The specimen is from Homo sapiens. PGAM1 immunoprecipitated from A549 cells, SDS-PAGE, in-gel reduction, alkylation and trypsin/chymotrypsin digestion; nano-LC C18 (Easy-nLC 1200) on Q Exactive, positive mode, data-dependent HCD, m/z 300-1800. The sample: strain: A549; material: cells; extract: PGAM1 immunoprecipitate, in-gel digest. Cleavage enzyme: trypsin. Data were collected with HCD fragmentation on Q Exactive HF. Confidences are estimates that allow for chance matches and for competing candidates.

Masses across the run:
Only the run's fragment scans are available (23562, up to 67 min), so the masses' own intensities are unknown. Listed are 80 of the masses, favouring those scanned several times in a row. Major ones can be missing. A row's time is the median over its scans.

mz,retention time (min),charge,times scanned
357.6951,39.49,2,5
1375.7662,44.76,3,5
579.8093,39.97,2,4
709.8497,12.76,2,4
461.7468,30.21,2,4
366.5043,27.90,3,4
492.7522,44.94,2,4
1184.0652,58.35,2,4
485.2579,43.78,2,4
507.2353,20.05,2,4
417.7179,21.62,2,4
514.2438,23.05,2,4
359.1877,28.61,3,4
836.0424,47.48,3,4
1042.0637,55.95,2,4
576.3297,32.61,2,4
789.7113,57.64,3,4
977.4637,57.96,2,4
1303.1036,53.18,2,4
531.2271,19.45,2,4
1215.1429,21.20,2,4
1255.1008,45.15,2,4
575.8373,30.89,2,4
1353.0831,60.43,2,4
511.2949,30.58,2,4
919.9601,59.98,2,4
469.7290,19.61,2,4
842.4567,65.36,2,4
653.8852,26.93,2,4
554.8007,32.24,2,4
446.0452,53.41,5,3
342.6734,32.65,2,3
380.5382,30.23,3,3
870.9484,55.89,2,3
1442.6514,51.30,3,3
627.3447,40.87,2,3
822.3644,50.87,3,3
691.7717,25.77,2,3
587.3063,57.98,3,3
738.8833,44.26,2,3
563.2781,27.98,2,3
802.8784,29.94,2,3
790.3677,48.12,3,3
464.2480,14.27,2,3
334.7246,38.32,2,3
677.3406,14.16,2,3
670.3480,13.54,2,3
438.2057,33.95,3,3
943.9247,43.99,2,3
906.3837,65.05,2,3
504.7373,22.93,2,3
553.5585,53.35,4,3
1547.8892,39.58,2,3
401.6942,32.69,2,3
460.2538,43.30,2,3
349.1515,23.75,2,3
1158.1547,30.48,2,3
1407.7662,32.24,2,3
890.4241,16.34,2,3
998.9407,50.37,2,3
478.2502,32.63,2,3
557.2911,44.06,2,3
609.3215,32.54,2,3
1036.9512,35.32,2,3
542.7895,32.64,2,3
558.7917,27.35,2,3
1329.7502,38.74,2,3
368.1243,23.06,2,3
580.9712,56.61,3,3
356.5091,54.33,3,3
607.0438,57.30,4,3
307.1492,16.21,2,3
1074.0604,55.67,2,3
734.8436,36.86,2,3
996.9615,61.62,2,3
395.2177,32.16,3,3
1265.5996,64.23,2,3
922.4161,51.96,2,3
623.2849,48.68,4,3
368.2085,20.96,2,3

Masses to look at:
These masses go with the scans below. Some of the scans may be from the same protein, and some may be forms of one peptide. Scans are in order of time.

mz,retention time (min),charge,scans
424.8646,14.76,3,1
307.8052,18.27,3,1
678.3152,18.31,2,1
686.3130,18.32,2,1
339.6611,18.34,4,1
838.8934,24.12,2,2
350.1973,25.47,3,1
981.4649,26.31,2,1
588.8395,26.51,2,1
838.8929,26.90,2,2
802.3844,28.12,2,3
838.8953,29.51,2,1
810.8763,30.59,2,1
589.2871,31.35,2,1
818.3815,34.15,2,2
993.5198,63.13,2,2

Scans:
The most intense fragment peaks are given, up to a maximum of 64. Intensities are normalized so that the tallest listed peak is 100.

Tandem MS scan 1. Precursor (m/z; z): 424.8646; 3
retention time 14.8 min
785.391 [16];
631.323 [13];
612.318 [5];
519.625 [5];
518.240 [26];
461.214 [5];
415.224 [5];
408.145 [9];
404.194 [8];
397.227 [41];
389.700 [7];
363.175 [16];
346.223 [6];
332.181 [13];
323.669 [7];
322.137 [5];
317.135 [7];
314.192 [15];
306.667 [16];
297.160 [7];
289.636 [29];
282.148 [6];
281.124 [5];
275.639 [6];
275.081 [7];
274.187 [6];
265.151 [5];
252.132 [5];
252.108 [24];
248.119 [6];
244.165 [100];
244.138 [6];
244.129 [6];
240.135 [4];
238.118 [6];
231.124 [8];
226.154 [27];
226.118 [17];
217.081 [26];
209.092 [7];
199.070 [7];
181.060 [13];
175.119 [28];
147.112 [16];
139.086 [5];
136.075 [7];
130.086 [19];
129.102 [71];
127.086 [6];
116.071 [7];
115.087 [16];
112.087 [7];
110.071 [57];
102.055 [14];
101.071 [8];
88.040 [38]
Matched peaks:
y1 147.11
y2 244.17
y3 404.19
y4 461.21
y5 518.24
y6 631.32
b2 244.13
b4^2 248.12
y1-H2O 129.10
y1-NH3 130.09
y2-H2O 226.15
b2-H2O 226.12
b3-H2O 363.18
a1 88.04
int GGC[Carbamidomethyl] 275.08
H immonium 110.07
Peptide matches:
- DKHNM[Oxidation]LGGC[Carbamidomethyl]PK, confident, 99%

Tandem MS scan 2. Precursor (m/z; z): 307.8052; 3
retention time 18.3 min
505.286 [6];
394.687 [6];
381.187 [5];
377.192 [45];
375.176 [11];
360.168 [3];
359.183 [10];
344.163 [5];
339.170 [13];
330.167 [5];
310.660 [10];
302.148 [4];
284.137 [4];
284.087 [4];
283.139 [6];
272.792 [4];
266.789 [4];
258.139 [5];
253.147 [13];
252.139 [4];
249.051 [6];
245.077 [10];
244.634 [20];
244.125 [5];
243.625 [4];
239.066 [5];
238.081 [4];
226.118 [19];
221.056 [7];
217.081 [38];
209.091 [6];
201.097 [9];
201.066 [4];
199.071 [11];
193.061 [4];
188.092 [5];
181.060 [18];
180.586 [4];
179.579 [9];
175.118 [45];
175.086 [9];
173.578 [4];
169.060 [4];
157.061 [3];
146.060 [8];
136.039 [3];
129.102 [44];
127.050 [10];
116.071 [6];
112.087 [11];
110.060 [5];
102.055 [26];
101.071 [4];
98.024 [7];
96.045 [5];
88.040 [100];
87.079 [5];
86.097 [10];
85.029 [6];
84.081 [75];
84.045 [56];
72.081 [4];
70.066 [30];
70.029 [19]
Matched peaks:
y1 175.12
y2 377.19
y3 505.29
y3^2 253.15
y4^2 310.66
y5^2 339.17
b2 245.08
y2-H2O 359.18
y2-NH3 360.17
y2-NH3^2 180.59
y3-NH3^2 244.63
y4-NH3^2 302.15
y5-H2O^2 330.17
y6-H2O^2 394.69
b3-H2O 284.09
a1 88.04
a2 217.08
E-H2O immonium 84.05
K-NH3 immonium 84.08
E immonium 102.06
R-NH3 immonium 112.09
Peptide matches:
- DEGDKW[Oxidation]R, fairly confident, 90%

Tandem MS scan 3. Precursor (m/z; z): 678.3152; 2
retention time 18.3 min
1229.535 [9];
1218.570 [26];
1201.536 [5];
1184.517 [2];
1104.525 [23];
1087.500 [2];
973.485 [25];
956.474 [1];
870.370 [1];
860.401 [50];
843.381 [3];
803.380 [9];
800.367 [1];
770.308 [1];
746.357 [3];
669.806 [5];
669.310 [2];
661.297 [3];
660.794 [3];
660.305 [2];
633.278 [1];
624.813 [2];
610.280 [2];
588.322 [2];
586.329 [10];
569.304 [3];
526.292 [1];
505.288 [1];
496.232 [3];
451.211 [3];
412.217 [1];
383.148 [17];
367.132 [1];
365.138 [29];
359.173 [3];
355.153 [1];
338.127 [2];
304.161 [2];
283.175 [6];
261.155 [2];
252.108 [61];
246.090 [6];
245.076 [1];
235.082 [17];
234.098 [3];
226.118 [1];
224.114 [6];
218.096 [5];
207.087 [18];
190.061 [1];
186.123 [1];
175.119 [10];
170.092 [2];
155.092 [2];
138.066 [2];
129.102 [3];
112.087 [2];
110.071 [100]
Matched peaks:
y1 175.12
y2 304.16
y4 586.33
y5 746.36
y6 803.38
y7 860.40
y8 973.49
y9 1104.53
y10 1218.57
b2 252.11
b3 383.15
b4 496.23
b6 610.28
b7 770.31
y4-NH3 569.30
y7-NH3 843.38
y9-NH3 1087.50
y10-NH3 1201.54
b2-H2O 234.10
b2-NH3 235.08
b3-H2O 365.14
a2 224.11
a3 355.15
p-H2O^2 669.31
p-NH3^2 669.81
int NM-CO 218.10
int NM 246.09
int PK[Carbamidomethyl] 283.18
int NML 359.17
int PK[Carbamidomethyl]E 412.22
H immonium 110.07
R-NH3 immonium 112.09
Peptide matches:
- HNMLGGC[Carbamidomethyl]PK[Carbamidomethyl]ER, leaning, 70%

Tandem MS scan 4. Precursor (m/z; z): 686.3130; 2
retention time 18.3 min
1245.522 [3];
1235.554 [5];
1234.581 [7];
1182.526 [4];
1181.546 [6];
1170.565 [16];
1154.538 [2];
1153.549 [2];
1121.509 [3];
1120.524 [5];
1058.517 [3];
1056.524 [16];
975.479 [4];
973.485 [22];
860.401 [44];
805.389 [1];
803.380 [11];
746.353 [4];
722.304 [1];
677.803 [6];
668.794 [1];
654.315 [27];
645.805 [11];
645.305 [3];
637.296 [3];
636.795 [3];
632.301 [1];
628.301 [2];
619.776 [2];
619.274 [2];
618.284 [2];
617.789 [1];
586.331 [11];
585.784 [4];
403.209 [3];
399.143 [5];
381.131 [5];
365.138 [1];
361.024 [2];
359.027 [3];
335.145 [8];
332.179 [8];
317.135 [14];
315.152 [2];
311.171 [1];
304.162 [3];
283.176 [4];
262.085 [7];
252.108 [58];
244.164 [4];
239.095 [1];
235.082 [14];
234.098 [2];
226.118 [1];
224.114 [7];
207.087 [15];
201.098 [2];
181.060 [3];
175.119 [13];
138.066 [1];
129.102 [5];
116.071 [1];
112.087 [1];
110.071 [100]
Matched peaks:
y1 175.12
y2 304.16
y4 586.33
y5 746.35
y6 803.38
y7 860.40
y8 973.49
y9 1120.52
y10^2 617.79
b2 252.11
b3 399.14
y9-CH4SO 1056.52
y10-CH4SO 1170.57
y10-CH4SO^2 585.78
b2-H2O 234.10
b2-NH3 235.08
b3-CH4SO 335.15
b3-H2O 381.13
b7-CH4SO 722.30
a2 224.11
p-CH4SO^2 654.32
p-NH3^2 677.80
int NM[Oxidation] 262.09
int PK[Carbamidomethyl] 283.18
H immonium 110.07
R-NH3 immonium 112.09
Peptide matches:
- HNM[Oxidation]LGGC[Carbamidomethyl]PK[Carbamidomethyl]ER, leaning, 70%

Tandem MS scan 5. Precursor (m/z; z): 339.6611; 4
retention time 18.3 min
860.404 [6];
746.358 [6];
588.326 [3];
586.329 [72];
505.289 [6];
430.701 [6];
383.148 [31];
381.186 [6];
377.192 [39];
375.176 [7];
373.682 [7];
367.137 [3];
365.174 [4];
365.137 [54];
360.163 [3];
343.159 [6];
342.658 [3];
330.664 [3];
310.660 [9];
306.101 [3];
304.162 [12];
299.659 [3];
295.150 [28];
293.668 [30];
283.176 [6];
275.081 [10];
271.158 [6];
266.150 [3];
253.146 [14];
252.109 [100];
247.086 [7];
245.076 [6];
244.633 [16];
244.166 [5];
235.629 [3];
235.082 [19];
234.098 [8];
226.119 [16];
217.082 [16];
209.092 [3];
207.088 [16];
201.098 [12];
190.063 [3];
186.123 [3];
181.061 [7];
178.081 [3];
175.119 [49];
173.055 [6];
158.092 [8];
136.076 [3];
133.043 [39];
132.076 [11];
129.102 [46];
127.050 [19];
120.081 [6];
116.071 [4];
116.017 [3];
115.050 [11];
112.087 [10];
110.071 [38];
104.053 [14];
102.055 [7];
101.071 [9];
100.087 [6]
Matched peaks:
y1 175.12
y2 304.16
y4 586.33
y4^2 293.67
y5 746.36
y5^2 373.68
y7 860.40
y7^2 430.70
b2 252.11
b3 383.15
y1-NH3 158.09
y5-NH3^2 365.17
b2-H2O 234.10
b2-NH3 235.08
b3-H2O 365.14
int GG 115.05
int GGC[Carbamidomethyl] 275.08
int PK[Carbamidomethyl] 283.18
E immonium 102.06
M immonium 104.05
H immonium 110.07
R-NH3 immonium 112.09
C(cam) immonium 133.04
Peptide matches:
- HNMLGGC[Carbamidomethyl]PK[Carbamidomethyl]ER, leaning, 75%

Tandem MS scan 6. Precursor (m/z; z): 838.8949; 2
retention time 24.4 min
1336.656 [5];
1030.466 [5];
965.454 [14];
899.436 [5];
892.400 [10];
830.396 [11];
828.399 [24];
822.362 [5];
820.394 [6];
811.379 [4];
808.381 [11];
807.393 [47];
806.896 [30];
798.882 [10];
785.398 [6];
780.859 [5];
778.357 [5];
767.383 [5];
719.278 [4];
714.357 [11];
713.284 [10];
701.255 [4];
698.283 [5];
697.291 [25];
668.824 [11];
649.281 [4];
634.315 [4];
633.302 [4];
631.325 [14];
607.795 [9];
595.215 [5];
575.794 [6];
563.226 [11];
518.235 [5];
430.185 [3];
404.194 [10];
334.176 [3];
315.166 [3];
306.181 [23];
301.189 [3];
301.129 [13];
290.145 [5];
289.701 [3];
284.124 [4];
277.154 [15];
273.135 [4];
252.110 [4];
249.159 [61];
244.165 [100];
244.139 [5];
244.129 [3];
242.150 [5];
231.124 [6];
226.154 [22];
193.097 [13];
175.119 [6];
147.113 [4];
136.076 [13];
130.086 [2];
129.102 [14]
Matched peaks:
y1 147.11
y2 244.17
y3 404.19
y5 518.24
y6 631.33
y7 778.36
y8 892.40
y10^2 607.80
b2 277.15
b6 785.40
b7 899.44
y1-H2O 129.10
y1-NH3 130.09
y2-H2O 226.15
y7-CH4SO 714.36
y8-CH4SO 828.40
y9-CH4SO 965.45
y10-CH4SO^2 575.79
b6-H2O 767.38
a2 249.16
p-CH4SO^2 806.90
p-NH3^2 830.40
int HN 252.11
Y immonium 136.08
p-CH4SO^2+i 807.39
Peptide matches:
- YIADK[Carbamidomethyl]HNM[Oxidation]LGGC[Carbamidomethyl]PK, tentative, 40%
- YIADKH[Carbamidomethyl]NM[Oxidation]LGGC[Carbamidomethyl]PK, doubtful, 30%
- [Carbamidomethyl]-YIADKHNM[Oxidation]LGGC[Carbamidomethyl]PK, doubtful, 5%

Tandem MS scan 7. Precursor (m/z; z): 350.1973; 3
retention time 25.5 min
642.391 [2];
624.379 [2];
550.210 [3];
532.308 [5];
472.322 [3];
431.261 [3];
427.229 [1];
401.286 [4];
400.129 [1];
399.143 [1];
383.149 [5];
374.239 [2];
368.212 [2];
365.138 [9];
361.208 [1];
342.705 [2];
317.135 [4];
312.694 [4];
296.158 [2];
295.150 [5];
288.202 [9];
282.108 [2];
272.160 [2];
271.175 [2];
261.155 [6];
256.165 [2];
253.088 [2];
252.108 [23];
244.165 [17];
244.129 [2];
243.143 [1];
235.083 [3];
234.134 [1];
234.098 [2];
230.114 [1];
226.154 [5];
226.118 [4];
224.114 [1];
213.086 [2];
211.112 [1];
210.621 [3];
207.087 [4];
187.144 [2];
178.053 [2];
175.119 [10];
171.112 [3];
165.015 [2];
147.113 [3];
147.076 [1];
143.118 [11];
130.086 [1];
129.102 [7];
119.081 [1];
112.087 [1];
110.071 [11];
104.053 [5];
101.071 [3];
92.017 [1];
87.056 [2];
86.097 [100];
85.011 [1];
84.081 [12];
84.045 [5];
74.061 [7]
Matched peaks:
y1 175.12
y2 288.20
y3 401.29
y4 472.32
y2-NH3 271.18
y6-CH4SO 642.39
a2 187.14
T immonium 74.06
Q-NH3 immonium 84.05
L/I immonium 86.10
Q immonium 101.07
M immonium 104.05
R-NH3 immonium 112.09
Peptide matches:
- LTQSM[Oxidation]AIIR, doubtful, 30%

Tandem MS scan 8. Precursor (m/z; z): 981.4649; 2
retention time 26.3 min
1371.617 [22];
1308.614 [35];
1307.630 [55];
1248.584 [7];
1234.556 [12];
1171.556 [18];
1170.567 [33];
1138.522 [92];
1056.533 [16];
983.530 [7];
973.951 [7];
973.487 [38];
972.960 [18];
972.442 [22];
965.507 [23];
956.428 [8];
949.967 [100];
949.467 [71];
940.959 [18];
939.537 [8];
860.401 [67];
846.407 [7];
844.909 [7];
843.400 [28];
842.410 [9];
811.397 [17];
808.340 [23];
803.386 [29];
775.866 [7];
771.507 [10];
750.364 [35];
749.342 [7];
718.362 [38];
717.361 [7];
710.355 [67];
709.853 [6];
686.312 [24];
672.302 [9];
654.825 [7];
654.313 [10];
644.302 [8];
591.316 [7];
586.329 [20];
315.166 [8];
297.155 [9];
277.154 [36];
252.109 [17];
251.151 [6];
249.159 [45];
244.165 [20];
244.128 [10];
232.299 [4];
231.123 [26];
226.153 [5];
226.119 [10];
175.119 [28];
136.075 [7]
Matched peaks:
y1 175.12
y4 586.33
y6 803.39
y7 860.40
y8 973.49
y10 1234.56
y11 1371.62
y11^2 686.31
y12^2 750.36
y14^2 843.40
b2 277.15
b5 591.32
b7 842.41
y10-CH4SO 1170.57
y11-CH4SO 1307.63
y11-CH4SO^2 654.31
y12-CH4SO^2 718.36
y14-CH4SO^2 811.40
b6-H2O 710.36
a2 249.16
p-CH4SO^2 949.47
p-NH3^2 972.96
int ADK 315.17
Y immonium 136.08
p-CH4SO^2+i 949.97
Peptide matches:
- YIADKHNM[Oxidation]LGGC[Carbamidomethyl]PK[Carbamidomethyl]ER, tentative, 60%
- YIADKHNM[Oxidation]LGGC[Carbamidomethyl]PKE[Carbamidomethyl]R, doubtful, 10%

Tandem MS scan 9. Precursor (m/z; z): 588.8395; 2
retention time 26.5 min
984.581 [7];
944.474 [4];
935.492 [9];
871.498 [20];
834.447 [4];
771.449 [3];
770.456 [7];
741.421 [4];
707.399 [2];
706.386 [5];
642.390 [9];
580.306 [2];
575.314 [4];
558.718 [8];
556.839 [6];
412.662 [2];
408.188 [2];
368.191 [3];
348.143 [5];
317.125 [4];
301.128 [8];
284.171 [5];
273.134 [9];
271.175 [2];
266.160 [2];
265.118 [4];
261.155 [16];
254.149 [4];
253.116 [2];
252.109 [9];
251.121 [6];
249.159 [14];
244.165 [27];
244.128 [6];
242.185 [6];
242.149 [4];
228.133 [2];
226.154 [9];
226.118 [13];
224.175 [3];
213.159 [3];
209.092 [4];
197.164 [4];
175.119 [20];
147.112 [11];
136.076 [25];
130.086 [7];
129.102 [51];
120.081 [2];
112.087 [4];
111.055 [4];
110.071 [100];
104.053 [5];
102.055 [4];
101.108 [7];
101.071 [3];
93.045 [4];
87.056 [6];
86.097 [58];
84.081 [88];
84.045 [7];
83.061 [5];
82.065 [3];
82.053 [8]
Matched peaks:
y1 175.12
y6 706.39
y7 834.45
y8 935.49
b2 242.19
y2-NH3 271.18
y6-CH4SO 642.39
y8-CH4SO 871.50
y9-CH4SO 984.58
b2-H2O 224.18
a1 101.11
p-CH4SO^2 556.84
Q-NH3 immonium 84.05
K-NH3 immonium 84.08
L/I immonium 86.10
Q immonium 101.07
M immonium 104.05
R-NH3 immonium 112.09
Peptide matches:
- KLTQSM[Oxidation]AIIR, leaning, 70%

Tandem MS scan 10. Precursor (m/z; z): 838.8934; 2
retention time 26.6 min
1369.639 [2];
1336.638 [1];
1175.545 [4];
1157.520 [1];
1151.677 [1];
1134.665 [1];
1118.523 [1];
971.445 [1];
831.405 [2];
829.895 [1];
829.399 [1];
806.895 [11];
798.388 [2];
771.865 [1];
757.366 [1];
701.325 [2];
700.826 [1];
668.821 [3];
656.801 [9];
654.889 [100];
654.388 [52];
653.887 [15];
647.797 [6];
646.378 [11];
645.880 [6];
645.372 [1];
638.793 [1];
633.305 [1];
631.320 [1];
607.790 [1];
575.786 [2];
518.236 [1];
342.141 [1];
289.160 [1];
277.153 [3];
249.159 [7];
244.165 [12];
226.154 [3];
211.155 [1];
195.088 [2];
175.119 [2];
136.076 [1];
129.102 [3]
Matched peaks:
y2 244.17
y5 518.24
y6 631.32
y10^2 607.79
y12^2 700.83
y13^2 757.37
b2 277.15
y1-H2O 129.10
y2-H2O 226.15
y12-CH4SO 1336.64
y12-CH4SO^2 668.82
a2 249.16
p-CH4SO^2 806.90
p-H2O^2 829.90
Y immonium 136.08
y12^2+i 701.33
Peptide matches:
- YIADK[Carbamidomethyl]HNM[Oxidation]LGGC[Carbamidomethyl]PK, doubtful, 20%
- YIADKH[Carbamidomethyl]NM[Oxidation]LGGC[Carbamidomethyl]PK, doubtful, 15%

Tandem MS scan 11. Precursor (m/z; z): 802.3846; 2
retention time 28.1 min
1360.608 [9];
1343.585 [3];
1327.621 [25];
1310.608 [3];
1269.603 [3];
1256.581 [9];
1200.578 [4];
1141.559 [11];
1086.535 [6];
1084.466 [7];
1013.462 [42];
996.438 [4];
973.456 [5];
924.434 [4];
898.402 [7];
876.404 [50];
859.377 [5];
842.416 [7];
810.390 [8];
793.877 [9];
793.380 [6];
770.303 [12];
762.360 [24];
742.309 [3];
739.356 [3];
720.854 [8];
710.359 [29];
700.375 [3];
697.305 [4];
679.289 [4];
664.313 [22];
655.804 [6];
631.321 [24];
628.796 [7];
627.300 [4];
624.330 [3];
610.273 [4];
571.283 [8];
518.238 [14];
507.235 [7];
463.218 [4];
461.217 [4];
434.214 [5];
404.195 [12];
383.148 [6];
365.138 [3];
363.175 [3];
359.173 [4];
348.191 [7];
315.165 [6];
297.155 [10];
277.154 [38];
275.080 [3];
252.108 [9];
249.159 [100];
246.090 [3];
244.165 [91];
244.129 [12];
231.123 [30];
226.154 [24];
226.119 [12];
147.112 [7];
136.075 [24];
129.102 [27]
Relative to scan 1, the neutral mass is about 331.18 Da heavier. Recurring here: that scan's y1, y2, y3, y4, y5 and y6.
Matched peaks:
y1 147.11
y2 244.17
y3 404.20
y4 461.22
y5 518.24
y6 631.32
y7 762.36
y8 876.40
y9 1013.46
y9^2 507.24
y10 1141.56
y10^2 571.28
y11 1256.58
y11^2 628.80
y12 1327.62
y12^2 664.31
y13^2 720.85
b2 277.15
b3 348.19
b4 463.22
b7 842.42
b8 973.46
b9 1086.54
b11 1200.58
b12 1360.61
y1-H2O 129.10
y2-H2O 226.15
y8-NH3 859.38
y9-NH3 996.44
y12-NH3^2 655.80
b6-H2O 710.36
b12-NH3 1343.59
a2 249.16
p-H2O^2 793.38
p-NH3^2 793.88
int DK 244.13
int NM 246.09
int HN 252.11
int GGC[Carbamidomethyl] 275.08
int ADK 315.17
int NML 359.17
int HNM 383.15
Y immonium 136.08
Peptide matches:
- YIADKHNMLGGC[Carbamidomethyl]PK, confident, 99%

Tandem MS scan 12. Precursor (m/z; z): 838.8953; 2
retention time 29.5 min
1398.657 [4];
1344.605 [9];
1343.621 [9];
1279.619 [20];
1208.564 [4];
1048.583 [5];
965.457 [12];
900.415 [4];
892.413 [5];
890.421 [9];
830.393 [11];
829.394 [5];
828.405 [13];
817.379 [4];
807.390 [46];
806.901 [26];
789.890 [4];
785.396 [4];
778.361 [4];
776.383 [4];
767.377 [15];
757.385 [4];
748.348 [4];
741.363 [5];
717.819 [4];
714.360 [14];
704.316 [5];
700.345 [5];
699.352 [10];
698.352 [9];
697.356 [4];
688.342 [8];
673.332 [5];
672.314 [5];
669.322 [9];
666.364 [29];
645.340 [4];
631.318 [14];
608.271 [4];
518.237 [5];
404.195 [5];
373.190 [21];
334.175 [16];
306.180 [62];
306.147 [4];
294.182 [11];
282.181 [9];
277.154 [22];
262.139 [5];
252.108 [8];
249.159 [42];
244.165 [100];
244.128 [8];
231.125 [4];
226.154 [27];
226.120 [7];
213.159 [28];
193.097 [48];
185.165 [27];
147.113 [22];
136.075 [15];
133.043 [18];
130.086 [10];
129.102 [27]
Relative to scan 11, the neutral mass is about 73.02 Da heavier. Shared peaks include that scan's y1, y2, y3, y5 and y6.
Matched peaks:
y1 147.11
y2 244.17
y3 404.20
y5 518.24
y6 631.32
y7 778.36
y8 892.41
y12 1343.62
y12^2 672.31
b2 334.18
b6 785.40
y1-H2O 129.10
y1-NH3 130.09
y2-H2O 226.15
y7-CH4SO 714.36
y8-CH4SO 828.41
y9-CH4SO 965.46
y12-CH4SO 1279.62
b6-H2O 767.38
a1 193.10
a2 306.18
p-CH4SO^2 806.90
p-NH3^2 830.39
C(cam) immonium 133.04
Y immonium 136.08
Peptide matches:
- [Carbamidomethyl]-YIADKHNM[Oxidation]LGGC[Carbamidomethyl]PK, leaning, 70%

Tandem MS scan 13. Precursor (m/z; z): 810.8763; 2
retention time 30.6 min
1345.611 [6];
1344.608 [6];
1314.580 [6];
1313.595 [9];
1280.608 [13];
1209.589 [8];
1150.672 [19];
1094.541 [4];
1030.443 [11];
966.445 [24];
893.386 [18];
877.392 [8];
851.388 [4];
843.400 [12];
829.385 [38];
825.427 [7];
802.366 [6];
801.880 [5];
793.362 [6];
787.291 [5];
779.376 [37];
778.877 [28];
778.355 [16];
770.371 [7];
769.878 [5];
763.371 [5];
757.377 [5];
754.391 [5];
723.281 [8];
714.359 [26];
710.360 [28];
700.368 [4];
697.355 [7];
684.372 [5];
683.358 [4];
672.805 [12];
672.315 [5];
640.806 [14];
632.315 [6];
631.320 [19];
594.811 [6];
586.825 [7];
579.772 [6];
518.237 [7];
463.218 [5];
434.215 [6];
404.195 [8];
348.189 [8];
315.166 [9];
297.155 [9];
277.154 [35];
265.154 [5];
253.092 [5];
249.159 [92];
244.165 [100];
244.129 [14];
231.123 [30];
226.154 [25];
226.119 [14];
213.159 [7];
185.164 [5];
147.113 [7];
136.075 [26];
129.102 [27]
Compared with scan 11, the neutral mass is about 16.98 Da heavier. The peaks in common include scan 11's b2, b3, b4, y1, y2, y3, y5 and y6. Moved by the same mass, divided by the ion's charge: scan 11's y8 to 893.39, y9 to 1030.44, y10^2 to 579.77, y12 to 1344.61, y12^2 to 672.81.
Matched peaks:
y1 147.11
y2 244.17
y3 404.20
y5 518.24
y6 631.32
y7 778.36
y8 893.39
y9 1030.44
y10^2 579.77
y12 1344.61
y12^2 672.81
b2 277.15
b3 348.19
b4 463.22
b7 843.40
y1-H2O 129.10
y2-H2O 226.15
y7-CH4SO 714.36
y8-CH4SO 829.39
y9-CH4SO 966.45
y10-CH4SO 1094.54
y12-CH4SO 1280.61
y12-CH4SO^2 640.81
b6-H2O 710.36
b12-CH4SO 1313.60
a2 249.16
p-CH4SO^2 778.88
p-H2O^2 801.88
p-NH3^2 802.37
int DK 244.13
int HN[Deamidated] 253.09
int ADK 315.17
Y immonium 136.08
p-CH4SO^2+i 779.38
y12+i 1345.61
Peptide matches:
- YIADKHN[Deamidated]M[Oxidation]LGGC[Carbamidomethyl]PK, confident, 99%

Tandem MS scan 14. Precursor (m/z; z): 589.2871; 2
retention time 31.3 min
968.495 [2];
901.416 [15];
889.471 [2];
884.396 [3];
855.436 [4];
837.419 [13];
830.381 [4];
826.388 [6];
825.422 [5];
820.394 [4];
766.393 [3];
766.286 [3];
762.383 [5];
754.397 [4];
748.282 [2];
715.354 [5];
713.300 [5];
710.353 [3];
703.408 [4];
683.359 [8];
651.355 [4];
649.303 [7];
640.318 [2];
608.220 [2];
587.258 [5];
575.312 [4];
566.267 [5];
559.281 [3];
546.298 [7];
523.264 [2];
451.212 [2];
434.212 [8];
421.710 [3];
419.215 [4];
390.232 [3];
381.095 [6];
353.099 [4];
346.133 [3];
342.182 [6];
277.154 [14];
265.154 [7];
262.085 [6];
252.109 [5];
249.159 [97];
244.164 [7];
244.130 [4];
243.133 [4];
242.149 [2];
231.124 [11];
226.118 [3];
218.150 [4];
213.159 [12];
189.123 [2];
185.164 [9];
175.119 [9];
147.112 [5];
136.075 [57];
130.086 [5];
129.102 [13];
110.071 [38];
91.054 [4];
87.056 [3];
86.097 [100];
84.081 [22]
Against scan 11, this peptide measures about 426.19 Da lighter. Recurring here: scan 11's b2. Moved by the same mass, divided by the ion's charge: that scan's y9 to 587.26 (y5 here), y10 to 715.35 (y6 here), y11 to 830.38 (y7 here), y12 to 901.42 (y8 here), y12^2 to 451.21 (y8^2 here).
Matched peaks:
y2 189.12
y5 587.26
y6 715.35
y7 830.38
y8 901.42
y8^2 451.21
b2 277.15
b7^2 421.71
y5-CH4SO 523.26
y6-CH4SO 651.36
y8-CH4SO 837.42
y8-NH3 884.40
y8-CH4SO^2 419.22
b6-H2O 710.35
a2 249.16
int DK 244.13
int HN 252.11
int NM[Oxidation] 262.09
K-NH3 immonium 84.08
L/I immonium 86.10
N immonium 87.06
H immonium 110.07
Y immonium 136.08
Peptide matches:
- YIADKHNM[Oxidation]LG, leaning, 80%

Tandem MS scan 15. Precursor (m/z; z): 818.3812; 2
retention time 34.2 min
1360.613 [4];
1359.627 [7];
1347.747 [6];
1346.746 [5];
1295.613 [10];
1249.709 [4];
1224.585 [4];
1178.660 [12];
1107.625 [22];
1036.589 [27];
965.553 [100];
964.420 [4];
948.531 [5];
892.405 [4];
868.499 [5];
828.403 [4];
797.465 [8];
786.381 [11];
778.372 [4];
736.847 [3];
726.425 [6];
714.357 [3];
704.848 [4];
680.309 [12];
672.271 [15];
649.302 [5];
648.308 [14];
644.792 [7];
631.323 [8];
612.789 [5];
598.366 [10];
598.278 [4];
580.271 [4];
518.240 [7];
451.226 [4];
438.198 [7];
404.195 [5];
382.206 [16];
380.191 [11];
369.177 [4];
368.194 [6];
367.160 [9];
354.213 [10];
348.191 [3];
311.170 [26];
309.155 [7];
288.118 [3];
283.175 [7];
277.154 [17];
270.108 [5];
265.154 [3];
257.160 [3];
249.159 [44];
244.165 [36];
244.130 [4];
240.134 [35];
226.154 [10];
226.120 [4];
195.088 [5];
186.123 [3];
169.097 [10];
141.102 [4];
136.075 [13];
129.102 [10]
Against scan 13, the neutral mass is about 15.01 Da heavier. The peaks in common include scan 13's b2, b3, y2, y3, y5 and y6. Moved by the same mass, divided by the ion's charge: that scan's y12 to 1359.63, y12^2 to 680.31.
Matched peaks:
y2 244.17
y3 404.20
y5 518.24
y6 631.32
y8 892.41
y11^2 644.79
y12 1359.63
y12^2 680.31
y13^2 736.85
b2 277.15
b3 348.19
y1-H2O 129.10
y2-H2O 226.15
y7-CH4SO 714.36
y8-CH4SO 828.40
y11-CH4SO 1224.59
y11-CH4SO^2 612.79
y12-CH4SO 1295.61
y12-CH4SO^2 648.31
y13-CH4SO^2 704.85
a2 249.16
p-CH4SO^2 786.38
Y immonium 136.08
Peptide matches:
- YIADKH[Oxidation]NM[Oxidation]LGGC[Carbamidomethyl]PK, leaning, 70%

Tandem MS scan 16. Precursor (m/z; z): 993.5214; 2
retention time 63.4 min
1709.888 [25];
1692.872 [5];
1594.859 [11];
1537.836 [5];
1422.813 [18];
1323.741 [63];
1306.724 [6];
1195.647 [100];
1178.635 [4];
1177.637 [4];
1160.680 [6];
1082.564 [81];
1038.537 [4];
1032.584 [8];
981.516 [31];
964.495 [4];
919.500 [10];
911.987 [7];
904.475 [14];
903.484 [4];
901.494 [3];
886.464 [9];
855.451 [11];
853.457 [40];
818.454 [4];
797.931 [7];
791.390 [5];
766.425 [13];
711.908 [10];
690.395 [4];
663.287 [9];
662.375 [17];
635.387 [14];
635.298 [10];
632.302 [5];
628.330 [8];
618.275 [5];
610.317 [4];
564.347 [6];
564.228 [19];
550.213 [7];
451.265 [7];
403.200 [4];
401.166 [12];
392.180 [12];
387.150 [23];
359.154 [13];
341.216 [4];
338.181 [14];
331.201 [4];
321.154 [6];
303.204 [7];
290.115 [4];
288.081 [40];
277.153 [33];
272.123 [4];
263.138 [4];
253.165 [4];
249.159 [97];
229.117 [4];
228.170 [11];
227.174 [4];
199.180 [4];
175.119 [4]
Matched peaks:
y1 175.12
y6 690.40
y7 818.45
y8 919.50
y9 1032.58
y10 1160.68
y15 1709.89
y15^2 855.45
y16^2 911.99
b2 277.15
y8-H2O 901.49
y15-NH3 1692.87
a2 249.16
int GDV 272.12
int DGD 288.08
int SMA 290.12
int DGDV 387.15
int IYD 392.18
int SMAI 403.20
Peptide matches:
- YIYDGDVKLTQSMAIIR, leaning, 65%
- YYIDGDVKLTQSMAIIR, doubtful, 10%

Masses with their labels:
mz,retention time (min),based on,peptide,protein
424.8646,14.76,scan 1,DKHNM[Oxidation]LGGC[Carbamidomethyl]PK,Glutathione S-transferase class-mu 26 kDa isozyme (P08515)
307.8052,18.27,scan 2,DEGDKW[Oxidation]R,Glutathione S-transferase class-mu 26 kDa isozyme (P08515)
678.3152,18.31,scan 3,HNMLGGC[Carbamidomethyl]PK[Carbamidomethyl]ER (uncertain),"Glutathione S-transferase class-mu 26 kDa isozyme (P08515), if the peptide is right"
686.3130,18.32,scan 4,HNM[Oxidation]LGGC[Carbamidomethyl]PK[Carbamidomethyl]ER (uncertain),"Glutathione S-transferase class-mu 26 kDa isozyme (P08515), if the peptide is right"
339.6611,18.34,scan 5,HNMLGGC[Carbamidomethyl]PK[Carbamidomethyl]ER (uncertain),"Glutathione S-transferase class-mu 26 kDa isozyme (P08515), if the peptide is right"
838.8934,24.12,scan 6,YIADK[Carbamidomethyl]HNM[Oxidation]LGGC[Carbamidomethyl]PK (only a guess),"Glutathione S-transferase class-mu 26 kDa isozyme (P08515), if the peptide is right"
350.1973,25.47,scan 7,LTQSM[Oxidation]AIIR (only a guess),"Glutathione S-transferase class-mu 26 kDa isozyme (P08515), if the peptide is right"
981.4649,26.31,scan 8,YIADKHNM[Oxidation]LGGC[Carbamidomethyl]PK[Carbamidomethyl]ER (uncertain),"Glutathione S-transferase class-mu 26 kDa isozyme (P08515), if the peptide is right"
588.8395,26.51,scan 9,KLTQSM[Oxidation]AIIR (uncertain),"Glutathione S-transferase class-mu 26 kDa isozyme (P08515), if the peptide is right"
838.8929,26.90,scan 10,YIADK[Carbamidomethyl]HNM[Oxidation]LGGC[Carbamidomethyl]PK (only a guess),"Glutathione S-transferase class-mu 26 kDa isozyme (P08515), if the peptide is right"
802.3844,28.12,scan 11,YIADKHNMLGGC[Carbamidomethyl]PK,Glutathione S-transferase class-mu 26 kDa isozyme (P08515)
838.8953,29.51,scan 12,[Carbamidomethyl]-YIADKHNM[Oxidation]LGGC[Carbamidomethyl]PK (uncertain),"Glutathione S-transferase class-mu 26 kDa isozyme (P08515), if the peptide is right"
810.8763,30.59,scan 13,YIADKHN[Deamidated]M[Oxidation]LGGC[Carbamidomethyl]PK,Glutathione S-transferase class-mu 26 kDa isozyme (P08515)
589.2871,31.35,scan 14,YIADKHNM[Oxidation]LG (uncertain),"Glutathione S-transferase class-mu 26 kDa isozyme (P08515), if the peptide is right"
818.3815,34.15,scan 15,YIADKH[Oxidation]NM[Oxidation]LGGC[Carbamidomethyl]PK (uncertain),"Glutathione S-transferase class-mu 26 kDa isozyme (P08515), if the peptide is right"
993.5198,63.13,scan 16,YIYDGDVKLTQSMAIIR (uncertain),-

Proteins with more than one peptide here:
- Scans 1, 2, 11 and 13: 3 peptides of Glutathione S-transferase class-mu 26 kDa isozyme (P08515, Schistosoma japonicum). These scans cover residues 36-42 and 74-87 of its 218 residues. Scans 3, 4, 5, 6, 7, 8, 9, 10, 12, 14 and 15 may belong here too.